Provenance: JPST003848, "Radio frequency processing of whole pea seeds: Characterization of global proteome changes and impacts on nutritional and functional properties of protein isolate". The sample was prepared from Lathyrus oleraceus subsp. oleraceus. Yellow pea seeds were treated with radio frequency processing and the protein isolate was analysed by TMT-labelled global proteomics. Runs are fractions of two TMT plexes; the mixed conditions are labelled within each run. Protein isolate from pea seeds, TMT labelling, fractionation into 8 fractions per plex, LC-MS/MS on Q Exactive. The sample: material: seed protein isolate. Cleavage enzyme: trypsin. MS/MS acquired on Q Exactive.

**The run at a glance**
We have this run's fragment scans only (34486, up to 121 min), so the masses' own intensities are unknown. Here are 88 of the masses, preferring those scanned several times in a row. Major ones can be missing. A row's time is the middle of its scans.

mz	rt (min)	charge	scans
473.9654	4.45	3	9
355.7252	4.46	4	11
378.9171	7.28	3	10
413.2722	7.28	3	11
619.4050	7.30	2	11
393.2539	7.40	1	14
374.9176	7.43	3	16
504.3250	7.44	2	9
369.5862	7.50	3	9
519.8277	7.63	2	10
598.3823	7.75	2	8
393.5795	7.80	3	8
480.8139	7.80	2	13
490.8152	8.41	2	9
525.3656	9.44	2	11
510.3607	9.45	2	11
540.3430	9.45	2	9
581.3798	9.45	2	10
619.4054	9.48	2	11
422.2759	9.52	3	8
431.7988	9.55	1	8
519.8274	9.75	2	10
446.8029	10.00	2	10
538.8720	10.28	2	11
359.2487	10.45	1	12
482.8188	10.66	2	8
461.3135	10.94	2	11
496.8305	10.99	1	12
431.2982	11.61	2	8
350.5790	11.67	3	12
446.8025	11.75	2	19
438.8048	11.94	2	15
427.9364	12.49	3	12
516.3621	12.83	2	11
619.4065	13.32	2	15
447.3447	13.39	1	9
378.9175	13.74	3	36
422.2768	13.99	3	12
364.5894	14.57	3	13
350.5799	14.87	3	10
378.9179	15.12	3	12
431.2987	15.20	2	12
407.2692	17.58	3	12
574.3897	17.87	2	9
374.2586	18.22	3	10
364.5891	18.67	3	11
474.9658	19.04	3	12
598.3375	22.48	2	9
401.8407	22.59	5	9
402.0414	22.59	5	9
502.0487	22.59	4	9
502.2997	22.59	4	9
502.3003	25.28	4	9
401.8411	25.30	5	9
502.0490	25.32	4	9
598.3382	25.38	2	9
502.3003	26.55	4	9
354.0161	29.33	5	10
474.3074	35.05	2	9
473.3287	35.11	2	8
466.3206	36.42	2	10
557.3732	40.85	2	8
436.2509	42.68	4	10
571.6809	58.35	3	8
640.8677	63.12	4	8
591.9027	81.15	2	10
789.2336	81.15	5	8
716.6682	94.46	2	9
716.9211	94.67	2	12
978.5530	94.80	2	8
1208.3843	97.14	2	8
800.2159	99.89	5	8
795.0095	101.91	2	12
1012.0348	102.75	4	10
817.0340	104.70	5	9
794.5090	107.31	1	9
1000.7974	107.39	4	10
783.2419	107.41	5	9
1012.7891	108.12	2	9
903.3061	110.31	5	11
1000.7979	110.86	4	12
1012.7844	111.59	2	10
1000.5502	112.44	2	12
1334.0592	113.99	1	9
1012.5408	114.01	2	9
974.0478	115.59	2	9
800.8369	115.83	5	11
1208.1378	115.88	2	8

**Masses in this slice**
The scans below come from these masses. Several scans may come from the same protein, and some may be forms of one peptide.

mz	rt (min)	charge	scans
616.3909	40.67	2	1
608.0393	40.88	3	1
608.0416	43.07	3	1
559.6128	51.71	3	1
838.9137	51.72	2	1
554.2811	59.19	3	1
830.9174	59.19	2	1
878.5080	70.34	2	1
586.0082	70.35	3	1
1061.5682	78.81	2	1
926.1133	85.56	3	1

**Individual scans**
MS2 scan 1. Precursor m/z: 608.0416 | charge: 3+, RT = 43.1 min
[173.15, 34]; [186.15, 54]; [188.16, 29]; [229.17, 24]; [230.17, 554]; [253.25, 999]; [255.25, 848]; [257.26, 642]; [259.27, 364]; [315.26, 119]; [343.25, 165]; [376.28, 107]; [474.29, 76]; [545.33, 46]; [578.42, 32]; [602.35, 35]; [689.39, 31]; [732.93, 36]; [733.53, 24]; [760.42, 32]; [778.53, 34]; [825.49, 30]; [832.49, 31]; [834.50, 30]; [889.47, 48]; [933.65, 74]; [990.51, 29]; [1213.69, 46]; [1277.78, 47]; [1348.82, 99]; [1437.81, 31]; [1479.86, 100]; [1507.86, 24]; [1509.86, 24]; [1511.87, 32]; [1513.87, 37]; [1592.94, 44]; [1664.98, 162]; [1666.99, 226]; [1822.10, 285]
Call: (+229.16)-LMAGSAETVK(+229.16)K(+229.16), probability 99%
Source protein: Succinate-semialdehyde dehydrogenase (KIW84_010327, A0A9D4YJN2)
Interpreted peaks:
[173.15, 34] [?]; [186.15, 54] [?]; [188.16, 29] [?]; [229.17, 24] [?]; [230.17, 554] [cleaved tag]; [253.25, 999] [?]; [255.25, 848] [?]; [257.26, 642] [?]; [259.27, 364] [?]; [315.26, 119] [a(1)]; [343.25, 165] [b(1)]; [376.28, 107] [y(1)]; [474.29, 76] [b(2)]; [545.33, 46] [b(3)]; [578.42, 32] [?]; [602.35, 35] [b(4)]; [689.39, 31] [b(5)]; [732.93, 36] [?]; [733.53, 24] [y(2)]; [760.42, 32] [b(6)]; [778.53, 34] [?]; [825.49, 30] [?]; [832.49, 31] [?]; [834.50, 30] [?]; [889.47, 48] [b(7)]; [933.65, 74] [y(4)]; [990.51, 29] [b(8)]; [1213.69, 46] [?]; [1277.78, 47] [y(8)]; [1348.82, 99] [y(9)]; [1437.81, 31] [?]; [1479.86, 100] [y(10)]; [1507.86, 24] [?]; [1509.86, 24] [?]; [1511.87, 32] [?]; [1513.87, 37] [?]; [1592.94, 44] [?]; [1664.98, 162] [?]; [1666.99, 226] [?]; [1822.10, 285] [p]

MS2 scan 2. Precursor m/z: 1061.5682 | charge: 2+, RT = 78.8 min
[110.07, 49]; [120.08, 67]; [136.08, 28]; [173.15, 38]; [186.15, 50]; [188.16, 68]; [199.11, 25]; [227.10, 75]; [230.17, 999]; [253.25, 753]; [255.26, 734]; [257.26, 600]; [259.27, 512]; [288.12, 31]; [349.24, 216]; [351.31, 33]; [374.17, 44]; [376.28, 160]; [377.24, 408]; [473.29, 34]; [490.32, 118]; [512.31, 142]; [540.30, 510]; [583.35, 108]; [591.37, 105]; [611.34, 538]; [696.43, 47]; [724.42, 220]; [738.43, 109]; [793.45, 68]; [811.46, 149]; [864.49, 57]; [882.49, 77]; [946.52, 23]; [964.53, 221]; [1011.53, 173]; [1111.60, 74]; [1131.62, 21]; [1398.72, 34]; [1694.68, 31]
Call: (+229.16)-FYAISAEFPEFTNK(+229.16), probability 99%
Source protein: Calreticulin (KIW84_064128, A0A9D4WAS3)
Interpreted peaks:
[110.07, 49] [?]; [120.08, 67] [imm(F)]; [136.08, 28] [imm(Y)]; [173.15, 38] [?]; [186.15, 50] [?]; [188.16, 68] [?]; [199.11, 25] [int. PE-CO]; [227.10, 75] [int. PE]; [230.17, 999] [cleaved tag]; [253.25, 753] [?]; [255.26, 734] [?]; [257.26, 600] [?]; [259.27, 512] [?]; [288.12, 31] [int. SAE]; [349.24, 216] [a(1)]; [351.31, 33] [?]; [374.17, 44] [int. EFP]; [376.28, 160] [y(1)]; [377.24, 408] [b(1)]; [473.29, 34] [y(2)-NH3]; [490.32, 118] [y(2)]; [512.31, 142] [a(2)]; [540.30, 510] [b(2)]; [583.35, 108] [a(3)]; [591.37, 105] [y(3)]; [611.34, 538] [b(3)]; [696.43, 47] [a(4)]; [724.42, 220] [b(4)]; [738.43, 109] [y(4)]; [793.45, 68] [b(5)-H2O]; [811.46, 149] [b(5)]; [864.49, 57] [b(6)-H2O]; [882.49, 77] [b(6)]; [946.52, 23] [y(6)-H2O]; [964.53, 221] [y(6)]; [1011.53, 173] [b(7)]; [1111.60, 74] [y(7)]; [1131.62, 21] [?]; [1398.72, 34] [y(10)]; [1694.68, 31] [?]

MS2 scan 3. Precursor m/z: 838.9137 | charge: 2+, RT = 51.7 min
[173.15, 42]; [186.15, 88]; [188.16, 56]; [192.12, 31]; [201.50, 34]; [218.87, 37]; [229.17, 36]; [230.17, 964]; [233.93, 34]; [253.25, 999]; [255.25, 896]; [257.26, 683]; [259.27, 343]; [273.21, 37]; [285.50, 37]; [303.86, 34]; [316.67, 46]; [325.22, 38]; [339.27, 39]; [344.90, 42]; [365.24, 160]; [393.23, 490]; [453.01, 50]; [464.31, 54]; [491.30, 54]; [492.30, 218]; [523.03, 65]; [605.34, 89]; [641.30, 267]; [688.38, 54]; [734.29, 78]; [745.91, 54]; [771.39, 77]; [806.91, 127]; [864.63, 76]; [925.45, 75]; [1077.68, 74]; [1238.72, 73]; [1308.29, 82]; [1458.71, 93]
Call: [+229.1629]-YVC[+45.9877]LGNM[+15.9949]NK[+229.1629]D, probability 90%
Source protein: Succinate-semialdehyde dehydrogenase (KIW84_010327, A0A9D4YJN2)
Interpreted peaks:
[173.15, 42] [?]; [186.15, 88] [?]; [188.16, 56] [?]; [192.12, 31] [?]; [201.50, 34] [?]; [218.87, 37] [?]; [229.17, 36] [?]; [230.17, 964] [cleaved tag]; [233.93, 34] [?]; [253.25, 999] [?]; [255.25, 896] [?]; [257.26, 683] [?]; [259.27, 343] [?]; [273.21, 37] [?]; [285.50, 37] [?]; [303.86, 34] [?]; [316.67, 46] [?]; [325.22, 38] [?]; [339.27, 39] [?]; [344.90, 42] [?]; [365.24, 160] [a(1)]; [393.23, 490] [b(1)]; [453.01, 50] [?]; [464.31, 54] [a(2)]; [491.30, 54] [y(2)]; [492.30, 218] [b(2)]; [523.03, 65] [?]; [605.34, 89] [y(3)]; [641.30, 267] [b(3)]; [688.38, 54] [y(4)-CH4SO]; [734.29, 78] [?]; [745.91, 54] [?]; [771.39, 77] [?]; [806.91, 127] [p-CH4SO++]; [864.63, 76] [?]; [925.45, 75] [b(6)]; [1077.68, 74] [?]; [1238.72, 73] [?]; [1308.29, 82] [?]; [1458.71, 93] [?]

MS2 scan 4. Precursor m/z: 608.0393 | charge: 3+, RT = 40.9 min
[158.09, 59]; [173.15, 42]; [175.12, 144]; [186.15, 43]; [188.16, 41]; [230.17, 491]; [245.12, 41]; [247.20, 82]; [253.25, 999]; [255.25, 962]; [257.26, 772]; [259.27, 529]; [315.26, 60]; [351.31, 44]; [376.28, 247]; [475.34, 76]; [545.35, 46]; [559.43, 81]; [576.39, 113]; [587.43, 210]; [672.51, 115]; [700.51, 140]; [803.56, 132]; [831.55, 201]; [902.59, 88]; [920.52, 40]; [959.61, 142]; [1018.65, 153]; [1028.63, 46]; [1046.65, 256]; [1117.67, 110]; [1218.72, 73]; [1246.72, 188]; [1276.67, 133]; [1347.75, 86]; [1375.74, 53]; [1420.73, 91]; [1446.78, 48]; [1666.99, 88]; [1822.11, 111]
Call: (+229.16)-K(+229.16)LMAGSAETVK(+229.16), probability 99%
Source protein: Succinate-semialdehyde dehydrogenase (KIW84_010327, A0A9D4YJN2)
Interpreted peaks:
[158.09, 59] [?]; [173.15, 42] [?]; [175.12, 144] [?]; [186.15, 43] [?]; [188.16, 41] [?]; [230.17, 491] [cleaved tag]; [245.12, 41] [?]; [247.20, 82] [?]; [253.25, 999] [?]; [255.25, 962] [?]; [257.26, 772] [?]; [259.27, 529] [?]; [315.26, 60] [?]; [351.31, 44] [?]; [376.28, 247] [y(1)]; [475.34, 76] [y(2)]; [545.35, 46] [?]; [559.43, 81] [a(1)]; [576.39, 113] [y(3)]; [587.43, 210] [b(1)]; [672.51, 115] [a(2)]; [700.51, 140] [b(2)]; [803.56, 132] [a(3)]; [831.55, 201] [b(3)]; [902.59, 88] [b(4)]; [920.52, 40] [y(7)]; [959.61, 142] [b(5)]; [1018.65, 153] [a(6)]; [1028.63, 46] [b(6)-H2O]; [1046.65, 256] [b(6)]; [1117.67, 110] [b(7)]; [1218.72, 73] [a(8)]; [1246.72, 188] [b(8)]; [1276.67, 133] [?]; [1347.75, 86] [?]; [1375.74, 53] [?]; [1420.73, 91] [?]; [1446.78, 48] [?]; [1666.99, 88] [?]; [1822.11, 111] [p]

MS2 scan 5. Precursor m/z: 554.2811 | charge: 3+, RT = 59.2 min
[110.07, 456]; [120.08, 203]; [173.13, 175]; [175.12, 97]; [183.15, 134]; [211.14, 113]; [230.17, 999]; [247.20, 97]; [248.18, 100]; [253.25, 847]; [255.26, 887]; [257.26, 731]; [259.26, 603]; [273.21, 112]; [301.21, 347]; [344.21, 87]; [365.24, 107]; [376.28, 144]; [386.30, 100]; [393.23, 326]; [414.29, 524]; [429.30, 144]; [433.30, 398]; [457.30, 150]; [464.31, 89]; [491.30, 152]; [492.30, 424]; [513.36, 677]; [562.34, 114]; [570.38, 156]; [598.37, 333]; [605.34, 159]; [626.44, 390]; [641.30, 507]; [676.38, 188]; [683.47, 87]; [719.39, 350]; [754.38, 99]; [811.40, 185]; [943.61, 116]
Compared with scan 3, this peptide measures about 15.99 Da lighter. The peaks in common include scan 3's b(1), b(2), b(3), y(2) and y(3).
Call: [+229.1629]-YVC[+45.9877]LGNMNK[+229.1629]D, probability 90%
Source protein: Succinate-semialdehyde dehydrogenase (KIW84_010327, A0A9D4YJN2)
Interpreted peaks:
[110.07, 456] [?]; [120.08, 203] [?]; [173.13, 175] [?]; [175.12, 97] [?]; [183.15, 134] [?]; [211.14, 113] [?]; [230.17, 999] [cleaved tag]; [247.20, 97] [?]; [248.18, 100] [?]; [253.25, 847] [?]; [255.26, 887] [?]; [257.26, 731] [?]; [259.26, 603] [?]; [273.21, 112] [?]; [301.21, 347] [?]; [344.21, 87] [?]; [365.24, 107] [a(1)]; [376.28, 144] [?]; [386.30, 100] [?]; [393.23, 326] [b(1)]; [414.29, 524] [?]; [429.30, 144] [?]; [433.30, 398] [?]; [457.30, 150] [?]; [464.31, 89] [a(2)]; [491.30, 152] [y(2)]; [492.30, 424] [b(2)]; [513.36, 677] [?]; [562.34, 114] [?]; [570.38, 156] [?]; [598.37, 333] [?]; [605.34, 159] [y(3)]; [626.44, 390] [?]; [641.30, 507] [b(3)]; [676.38, 188] [?]; [683.47, 87] [?]; [719.39, 350] [?]; [754.38, 99] [b(4)]; [811.40, 185] [b(5)]; [943.61, 116] [?]

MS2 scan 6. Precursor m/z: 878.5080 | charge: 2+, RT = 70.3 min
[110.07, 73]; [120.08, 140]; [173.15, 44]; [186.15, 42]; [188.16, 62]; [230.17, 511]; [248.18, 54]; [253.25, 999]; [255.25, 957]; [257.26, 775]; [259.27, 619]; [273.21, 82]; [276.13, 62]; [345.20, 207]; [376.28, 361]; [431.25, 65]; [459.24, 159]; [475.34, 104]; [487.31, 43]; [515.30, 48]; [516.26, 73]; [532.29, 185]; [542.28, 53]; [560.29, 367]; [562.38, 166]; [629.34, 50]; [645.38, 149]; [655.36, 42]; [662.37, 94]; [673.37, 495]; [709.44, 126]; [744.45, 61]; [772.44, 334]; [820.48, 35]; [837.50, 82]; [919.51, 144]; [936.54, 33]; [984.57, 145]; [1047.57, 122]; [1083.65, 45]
Call: (+229.16)-DNTLVFQFSVK(+229.16), probability 99%
Source protein: Calreticulin (KIW84_064128, A0A9D4WAS3)
Interpreted peaks:
[110.07, 73] [?]; [120.08, 140] [imm(F)]; [173.15, 44] [?]; [186.15, 42] [?]; [188.16, 62] [?]; [230.17, 511] [cleaved tag]; [248.18, 54] [?]; [253.25, 999] [?]; [255.25, 957] [?]; [257.26, 775] [?]; [259.27, 619] [?]; [273.21, 82] [?]; [276.13, 62] [int. FQ]; [345.20, 207] [b(1)]; [376.28, 361] [y(1)]; [431.25, 65] [a(2)]; [459.24, 159] [b(2)]; [475.34, 104] [y(2)]; [487.31, 43] [?]; [515.30, 48] [?]; [516.26, 73] [?]; [532.29, 185] [a(3)]; [542.28, 53] [b(3)-H2O]; [560.29, 367] [b(3)]; [562.38, 166] [y(3)]; [629.34, 50] [?]; [645.38, 149] [a(4)]; [655.36, 42] [b(4)-H2O]; [662.37, 94] [?]; [673.37, 495] [b(4)]; [709.44, 126] [y(4)]; [744.45, 61] [a(5)]; [772.44, 334] [b(5)]; [820.48, 35] [y(5)-NH3]; [837.50, 82] [y(5)]; [919.51, 144] [b(6)]; [936.54, 33] [?]; [984.57, 145] [y(6)]; [1047.57, 122] [b(7)]; [1083.65, 45] [y(7)]

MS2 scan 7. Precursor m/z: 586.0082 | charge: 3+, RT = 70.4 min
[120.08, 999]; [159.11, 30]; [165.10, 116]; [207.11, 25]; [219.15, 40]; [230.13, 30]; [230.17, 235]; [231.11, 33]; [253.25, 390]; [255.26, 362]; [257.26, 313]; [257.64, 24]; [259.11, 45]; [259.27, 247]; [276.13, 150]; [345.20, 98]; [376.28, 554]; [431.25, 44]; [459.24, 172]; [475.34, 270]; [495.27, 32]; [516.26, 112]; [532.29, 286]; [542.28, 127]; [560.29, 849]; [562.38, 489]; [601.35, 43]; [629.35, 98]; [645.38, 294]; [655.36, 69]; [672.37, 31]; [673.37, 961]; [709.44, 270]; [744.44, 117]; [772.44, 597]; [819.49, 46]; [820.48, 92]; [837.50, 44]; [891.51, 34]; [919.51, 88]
Same neutral mass as scan 6, at another charge and at about the same time. The peaks in common include that scan's b(4), b(5), b(6), y(1), y(2), y(3), y(4) and y(5).
Call: (+229.16)-DNTLVFQFSVK(+229.16), probability 99%
Source protein: Calreticulin (KIW84_064128, A0A9D4WAS3)
Interpreted peaks:
[120.08, 999] [imm(F)]; [159.11, 30] [?]; [165.10, 116] [?]; [207.11, 25] [?]; [219.15, 40] [?]; [230.13, 30] [?]; [230.17, 235] [cleaved tag]; [231.11, 33] [?]; [253.25, 390] [?]; [255.26, 362] [?]; [257.26, 313] [?]; [257.64, 24] [?]; [259.11, 45] [?]; [259.27, 247] [?]; [276.13, 150] [int. FQ]; [345.20, 98] [b(1)]; [376.28, 554] [y(1)]; [431.25, 44] [a(2)]; [459.24, 172] [b(2)]; [475.34, 270] [y(2)]; [495.27, 32] [?]; [516.26, 112] [?]; [532.29, 286] [a(3)]; [542.28, 127] [b(3)-H2O]; [560.29, 849] [b(3)]; [562.38, 489] [y(3)]; [601.35, 43] [?]; [629.35, 98] [?]; [645.38, 294] [a(4)]; [655.36, 69] [b(4)-H2O]; [672.37, 31] [?]; [673.37, 961] [b(4)]; [709.44, 270] [y(4)]; [744.44, 117] [a(5)]; [772.44, 597] [b(5)]; [819.49, 46] [y(5)-H2O]; [820.48, 92] [y(5)-NH3]; [837.50, 44] [y(5)]; [891.51, 34] [a(6)]; [919.51, 88] [b(6)]

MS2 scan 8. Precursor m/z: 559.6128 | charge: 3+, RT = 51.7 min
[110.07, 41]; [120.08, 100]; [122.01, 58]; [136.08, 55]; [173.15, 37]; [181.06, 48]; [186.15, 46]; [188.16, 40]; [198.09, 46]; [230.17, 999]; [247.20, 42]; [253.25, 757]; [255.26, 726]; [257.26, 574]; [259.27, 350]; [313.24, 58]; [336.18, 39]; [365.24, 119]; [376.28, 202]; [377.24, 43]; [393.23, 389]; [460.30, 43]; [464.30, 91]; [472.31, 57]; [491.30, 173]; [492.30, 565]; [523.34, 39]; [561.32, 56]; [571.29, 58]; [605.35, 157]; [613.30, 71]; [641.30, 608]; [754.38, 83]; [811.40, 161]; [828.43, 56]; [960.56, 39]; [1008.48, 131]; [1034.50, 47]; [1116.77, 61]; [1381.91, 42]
The same neutral mass as scan 3, at another charge and at about the same time. The peaks in common include that scan's b(1), b(2), b(3), y(2) and y(3).
Call: [+229.1629]-YVC[+45.9877]LGNM[+15.9949]NK[+229.1629]D, probability 90%
Source protein: Succinate-semialdehyde dehydrogenase (KIW84_010327, A0A9D4YJN2)
Interpreted peaks:
[110.07, 41] [?]; [120.08, 100] [?]; [122.01, 58] [?]; [136.08, 55] [imm(Y)]; [173.15, 37] [?]; [181.06, 48] [?]; [186.15, 46] [?]; [188.16, 40] [?]; [198.09, 46] [?]; [230.17, 999] [cleaved tag]; [247.20, 42] [?]; [253.25, 757] [?]; [255.26, 726] [?]; [257.26, 574] [?]; [259.27, 350] [?]; [313.24, 58] [?]; [336.18, 39] [?]; [365.24, 119] [a(1)]; [376.28, 202] [?]; [377.24, 43] [?]; [393.23, 389] [b(1)]; [460.30, 43] [?]; [464.30, 91] [a(2)]; [472.31, 57] [?]; [491.30, 173] [y(2)]; [492.30, 565] [b(2)]; [523.34, 39] [?]; [561.32, 56] [?]; [571.29, 58] [?]; [605.35, 157] [y(3)]; [613.30, 71] [a(3)]; [641.30, 608] [b(3)]; [754.38, 83] [b(4)]; [811.40, 161] [b(5)]; [828.43, 56] [?]; [960.56, 39] [?]; [1008.48, 131] [b(7)-CH4SO]; [1034.50, 47] [?]; [1116.77, 61] [?]; [1381.91, 42] [?]

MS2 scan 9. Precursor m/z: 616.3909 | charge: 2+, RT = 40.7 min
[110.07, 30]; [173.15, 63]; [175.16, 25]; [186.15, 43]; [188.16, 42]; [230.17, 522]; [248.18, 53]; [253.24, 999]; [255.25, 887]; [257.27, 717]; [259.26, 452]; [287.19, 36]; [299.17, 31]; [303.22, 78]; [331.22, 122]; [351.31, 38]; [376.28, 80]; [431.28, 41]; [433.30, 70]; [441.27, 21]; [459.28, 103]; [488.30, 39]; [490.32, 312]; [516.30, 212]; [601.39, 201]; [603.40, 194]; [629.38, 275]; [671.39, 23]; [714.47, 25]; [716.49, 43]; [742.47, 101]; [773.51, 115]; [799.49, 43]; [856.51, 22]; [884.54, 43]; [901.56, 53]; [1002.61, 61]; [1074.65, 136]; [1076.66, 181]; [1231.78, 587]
Call: (+229.16)-TQGLIGGK(+229.16), probability 99%
Source protein: Succinate-semialdehyde dehydrogenase (KIW84_010327, A0A9D4YJN2)
Interpreted peaks:
[110.07, 30] [?]; [173.15, 63] [?]; [175.16, 25] [?]; [186.15, 43] [?]; [188.16, 42] [?]; [230.17, 522] [cleaved tag]; [248.18, 53] [?]; [253.24, 999] [?]; [255.25, 887] [?]; [257.27, 717] [?]; [259.26, 452] [?]; [287.19, 36] [?]; [299.17, 31] [int. QGL]; [303.22, 78] [a(1)]; [331.22, 122] [b(1)]; [351.31, 38] [?]; [376.28, 80] [y(1)]; [431.28, 41] [a(2)]; [433.30, 70] [y(2)]; [441.27, 21] [b(2)-H2O]; [459.28, 103] [b(2)]; [488.30, 39] [a(3)]; [490.32, 312] [y(3)]; [516.30, 212] [b(3)]; [601.39, 201] [a(4)]; [603.40, 194] [y(4)]; [629.38, 275] [b(4)]; [671.39, 23] [?]; [714.47, 25] [a(5)]; [716.49, 43] [y(5)]; [742.47, 101] [b(5)]; [773.51, 115] [y(6)]; [799.49, 43] [b(6)]; [856.51, 22] [b(7)]; [884.54, 43] [y(7)-NH3]; [901.56, 53] [y(7)]; [1002.61, 61] [?]; [1074.65, 136] [?]; [1076.66, 181] [?]; [1231.78, 587] [p]

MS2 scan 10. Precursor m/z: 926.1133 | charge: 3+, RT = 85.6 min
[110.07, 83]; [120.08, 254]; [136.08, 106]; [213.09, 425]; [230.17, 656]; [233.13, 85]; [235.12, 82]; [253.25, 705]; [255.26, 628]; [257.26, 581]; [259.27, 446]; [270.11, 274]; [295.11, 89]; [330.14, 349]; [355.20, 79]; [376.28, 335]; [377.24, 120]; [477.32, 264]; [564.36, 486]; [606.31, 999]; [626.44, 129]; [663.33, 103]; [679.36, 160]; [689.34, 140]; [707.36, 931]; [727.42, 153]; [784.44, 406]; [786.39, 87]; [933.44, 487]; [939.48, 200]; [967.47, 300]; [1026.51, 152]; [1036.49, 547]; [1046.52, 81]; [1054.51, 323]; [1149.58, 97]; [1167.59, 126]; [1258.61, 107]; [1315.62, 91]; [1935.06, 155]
Call: [+229.1629]-FGGDTPYSIM[+15.9949]FGPDIC[+45.9877]GYSTK[+229.1629], probability 90%
Source protein: Calreticulin (KIW84_064128, A0A9D4WAS3)
Interpreted peaks:
[110.07, 83] [?]; [120.08, 254] [imm(F)]; [136.08, 106] [imm(Y)]; [213.09, 425] [int. PD]; [230.17, 656] [cleaved tag]; [233.13, 85] [?]; [235.12, 82] [?]; [253.25, 705] [?]; [255.26, 628] [?]; [257.26, 581] [?]; [259.27, 446] [?]; [270.11, 274] [int. GPD]; [295.11, 89] [int. M[+15.9949]F]; [330.14, 349] [?]; [355.20, 79] [?]; [376.28, 335] [y(1)]; [377.24, 120] [b(1)]; [477.32, 264] [y(2)]; [564.36, 486] [y(3)]; [606.31, 999] [b(4)]; [626.44, 129] [?]; [663.33, 103] [?]; [679.36, 160] [a(5)]; [689.34, 140] [b(5)-H2O]; [707.36, 931] [b(5)]; [727.42, 153] [y(4)]; [784.44, 406] [y(5)]; [786.39, 87] [b(6)-H2O]; [933.44, 487] [y(6)]; [939.48, 200] [a(7)]; [967.47, 300] [b(7)]; [1026.51, 152] [a(8)]; [1036.49, 547] [b(8)-H2O]; [1046.52, 81] [y(7)]; [1054.51, 323] [b(8)]; [1149.58, 97] [b(9)-H2O]; [1167.59, 126] [b(9)]; [1258.61, 107] [y(9)]; [1315.62, 91] [y(10)]; [1935.06, 155] [?]

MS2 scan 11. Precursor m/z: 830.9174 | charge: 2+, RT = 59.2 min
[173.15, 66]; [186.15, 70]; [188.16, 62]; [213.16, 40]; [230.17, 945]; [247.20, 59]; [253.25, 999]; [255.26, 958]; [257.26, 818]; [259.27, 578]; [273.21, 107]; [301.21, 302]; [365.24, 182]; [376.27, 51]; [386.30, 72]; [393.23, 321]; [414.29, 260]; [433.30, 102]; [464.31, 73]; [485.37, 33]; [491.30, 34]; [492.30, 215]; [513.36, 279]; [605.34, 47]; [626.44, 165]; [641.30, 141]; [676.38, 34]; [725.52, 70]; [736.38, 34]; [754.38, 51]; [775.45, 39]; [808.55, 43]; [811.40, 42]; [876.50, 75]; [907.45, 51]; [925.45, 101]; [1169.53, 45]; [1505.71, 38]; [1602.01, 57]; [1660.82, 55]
The same neutral mass as scan 5, in a different charge state and at about the same time. The peaks in common include that scan's b(1), b(2), b(3), b(4), b(5), y(2) and y(3).
Call: [+229.1629]-YVC[+45.9877]LGNMNK[+229.1629]D, probability 90%
Source protein: Succinate-semialdehyde dehydrogenase (KIW84_010327, A0A9D4YJN2)
Interpreted peaks:
[173.15, 66] [?]; [186.15, 70] [?]; [188.16, 62] [?]; [213.16, 40] [?]; [230.17, 945] [cleaved tag]; [247.20, 59] [?]; [253.25, 999] [?]; [255.26, 958] [?]; [257.26, 818] [?]; [259.27, 578] [?]; [273.21, 107] [?]; [301.21, 302] [?]; [365.24, 182] [a(1)]; [376.27, 51] [?]; [386.30, 72] [?]; [393.23, 321] [b(1)]; [414.29, 260] [?]; [433.30, 102] [?]; [464.31, 73] [a(2)]; [485.37, 33] [?]; [491.30, 34] [y(2)]; [492.30, 215] [b(2)]; [513.36, 279] [?]; [605.34, 47] [y(3)]; [626.44, 165] [?]; [641.30, 141] [b(3)]; [676.38, 34] [?]; [725.52, 70] [?]; [736.38, 34] [y(4)]; [754.38, 51] [b(4)]; [775.45, 39] [?]; [808.55, 43] [?]; [811.40, 42] [b(5)]; [876.50, 75] [?]; [907.45, 51] [y(6)]; [925.45, 101] [b(6)]; [1169.53, 45] [y(8)]; [1505.71, 38] [?]; [1602.01, 57] [?]; [1660.82, 55] [p]

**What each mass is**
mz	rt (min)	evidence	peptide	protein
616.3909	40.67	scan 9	(+229.16)-TQGLIGGK(+229.16)	Succinate-semialdehyde dehydrogenase (A0A9D4YJN2)
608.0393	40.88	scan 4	(+229.16)-K(+229.16)LMAGSAETVK(+229.16)	Succinate-semialdehyde dehydrogenase (A0A9D4YJN2)
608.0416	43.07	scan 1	(+229.16)-LMAGSAETVK(+229.16)K(+229.16)	Succinate-semialdehyde dehydrogenase (A0A9D4YJN2)
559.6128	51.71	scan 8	[+229.1629]-YVC[+45.9877]LGNM[+15.9949]NK[+229.1629]D	Succinate-semialdehyde dehydrogenase (A0A9D4YJN2)
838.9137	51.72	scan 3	[+229.1629]-YVC[+45.9877]LGNM[+15.9949]NK[+229.1629]D	Succinate-semialdehyde dehydrogenase (A0A9D4YJN2)
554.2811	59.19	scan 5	[+229.1629]-YVC[+45.9877]LGNMNK[+229.1629]D	Succinate-semialdehyde dehydrogenase (A0A9D4YJN2)
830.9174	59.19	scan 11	[+229.1629]-YVC[+45.9877]LGNMNK[+229.1629]D	Succinate-semialdehyde dehydrogenase (A0A9D4YJN2)
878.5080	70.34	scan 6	(+229.16)-DNTLVFQFSVK(+229.16)	Calreticulin (A0A9D4WAS3)
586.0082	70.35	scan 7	(+229.16)-DNTLVFQFSVK(+229.16)	Calreticulin (A0A9D4WAS3)
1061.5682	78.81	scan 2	(+229.16)-FYAISAEFPEFTNK(+229.16)	Calreticulin (A0A9D4WAS3)
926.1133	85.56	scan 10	[+229.1629]-FGGDTPYSIM[+15.9949]FGPDIC[+45.9877]GYSTK[+229.1629]	Calreticulin (A0A9D4WAS3)

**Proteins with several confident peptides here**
- Scans 1, 3, 4, 5, 8, 9 and 11: 4 peptides of Succinate-semialdehyde dehydrogenase (KIW84_010327, A0A9D4YJN2). These scans cover residues 100-107, 329-340 and 566-575 of its 575 residues.
- Scans 2, 6, 7 and 10: 3 peptides of Calreticulin (KIW84_064128, A0A9D4WAS3). These scans cover residues 79-103 and 127-147 of its 419 residues.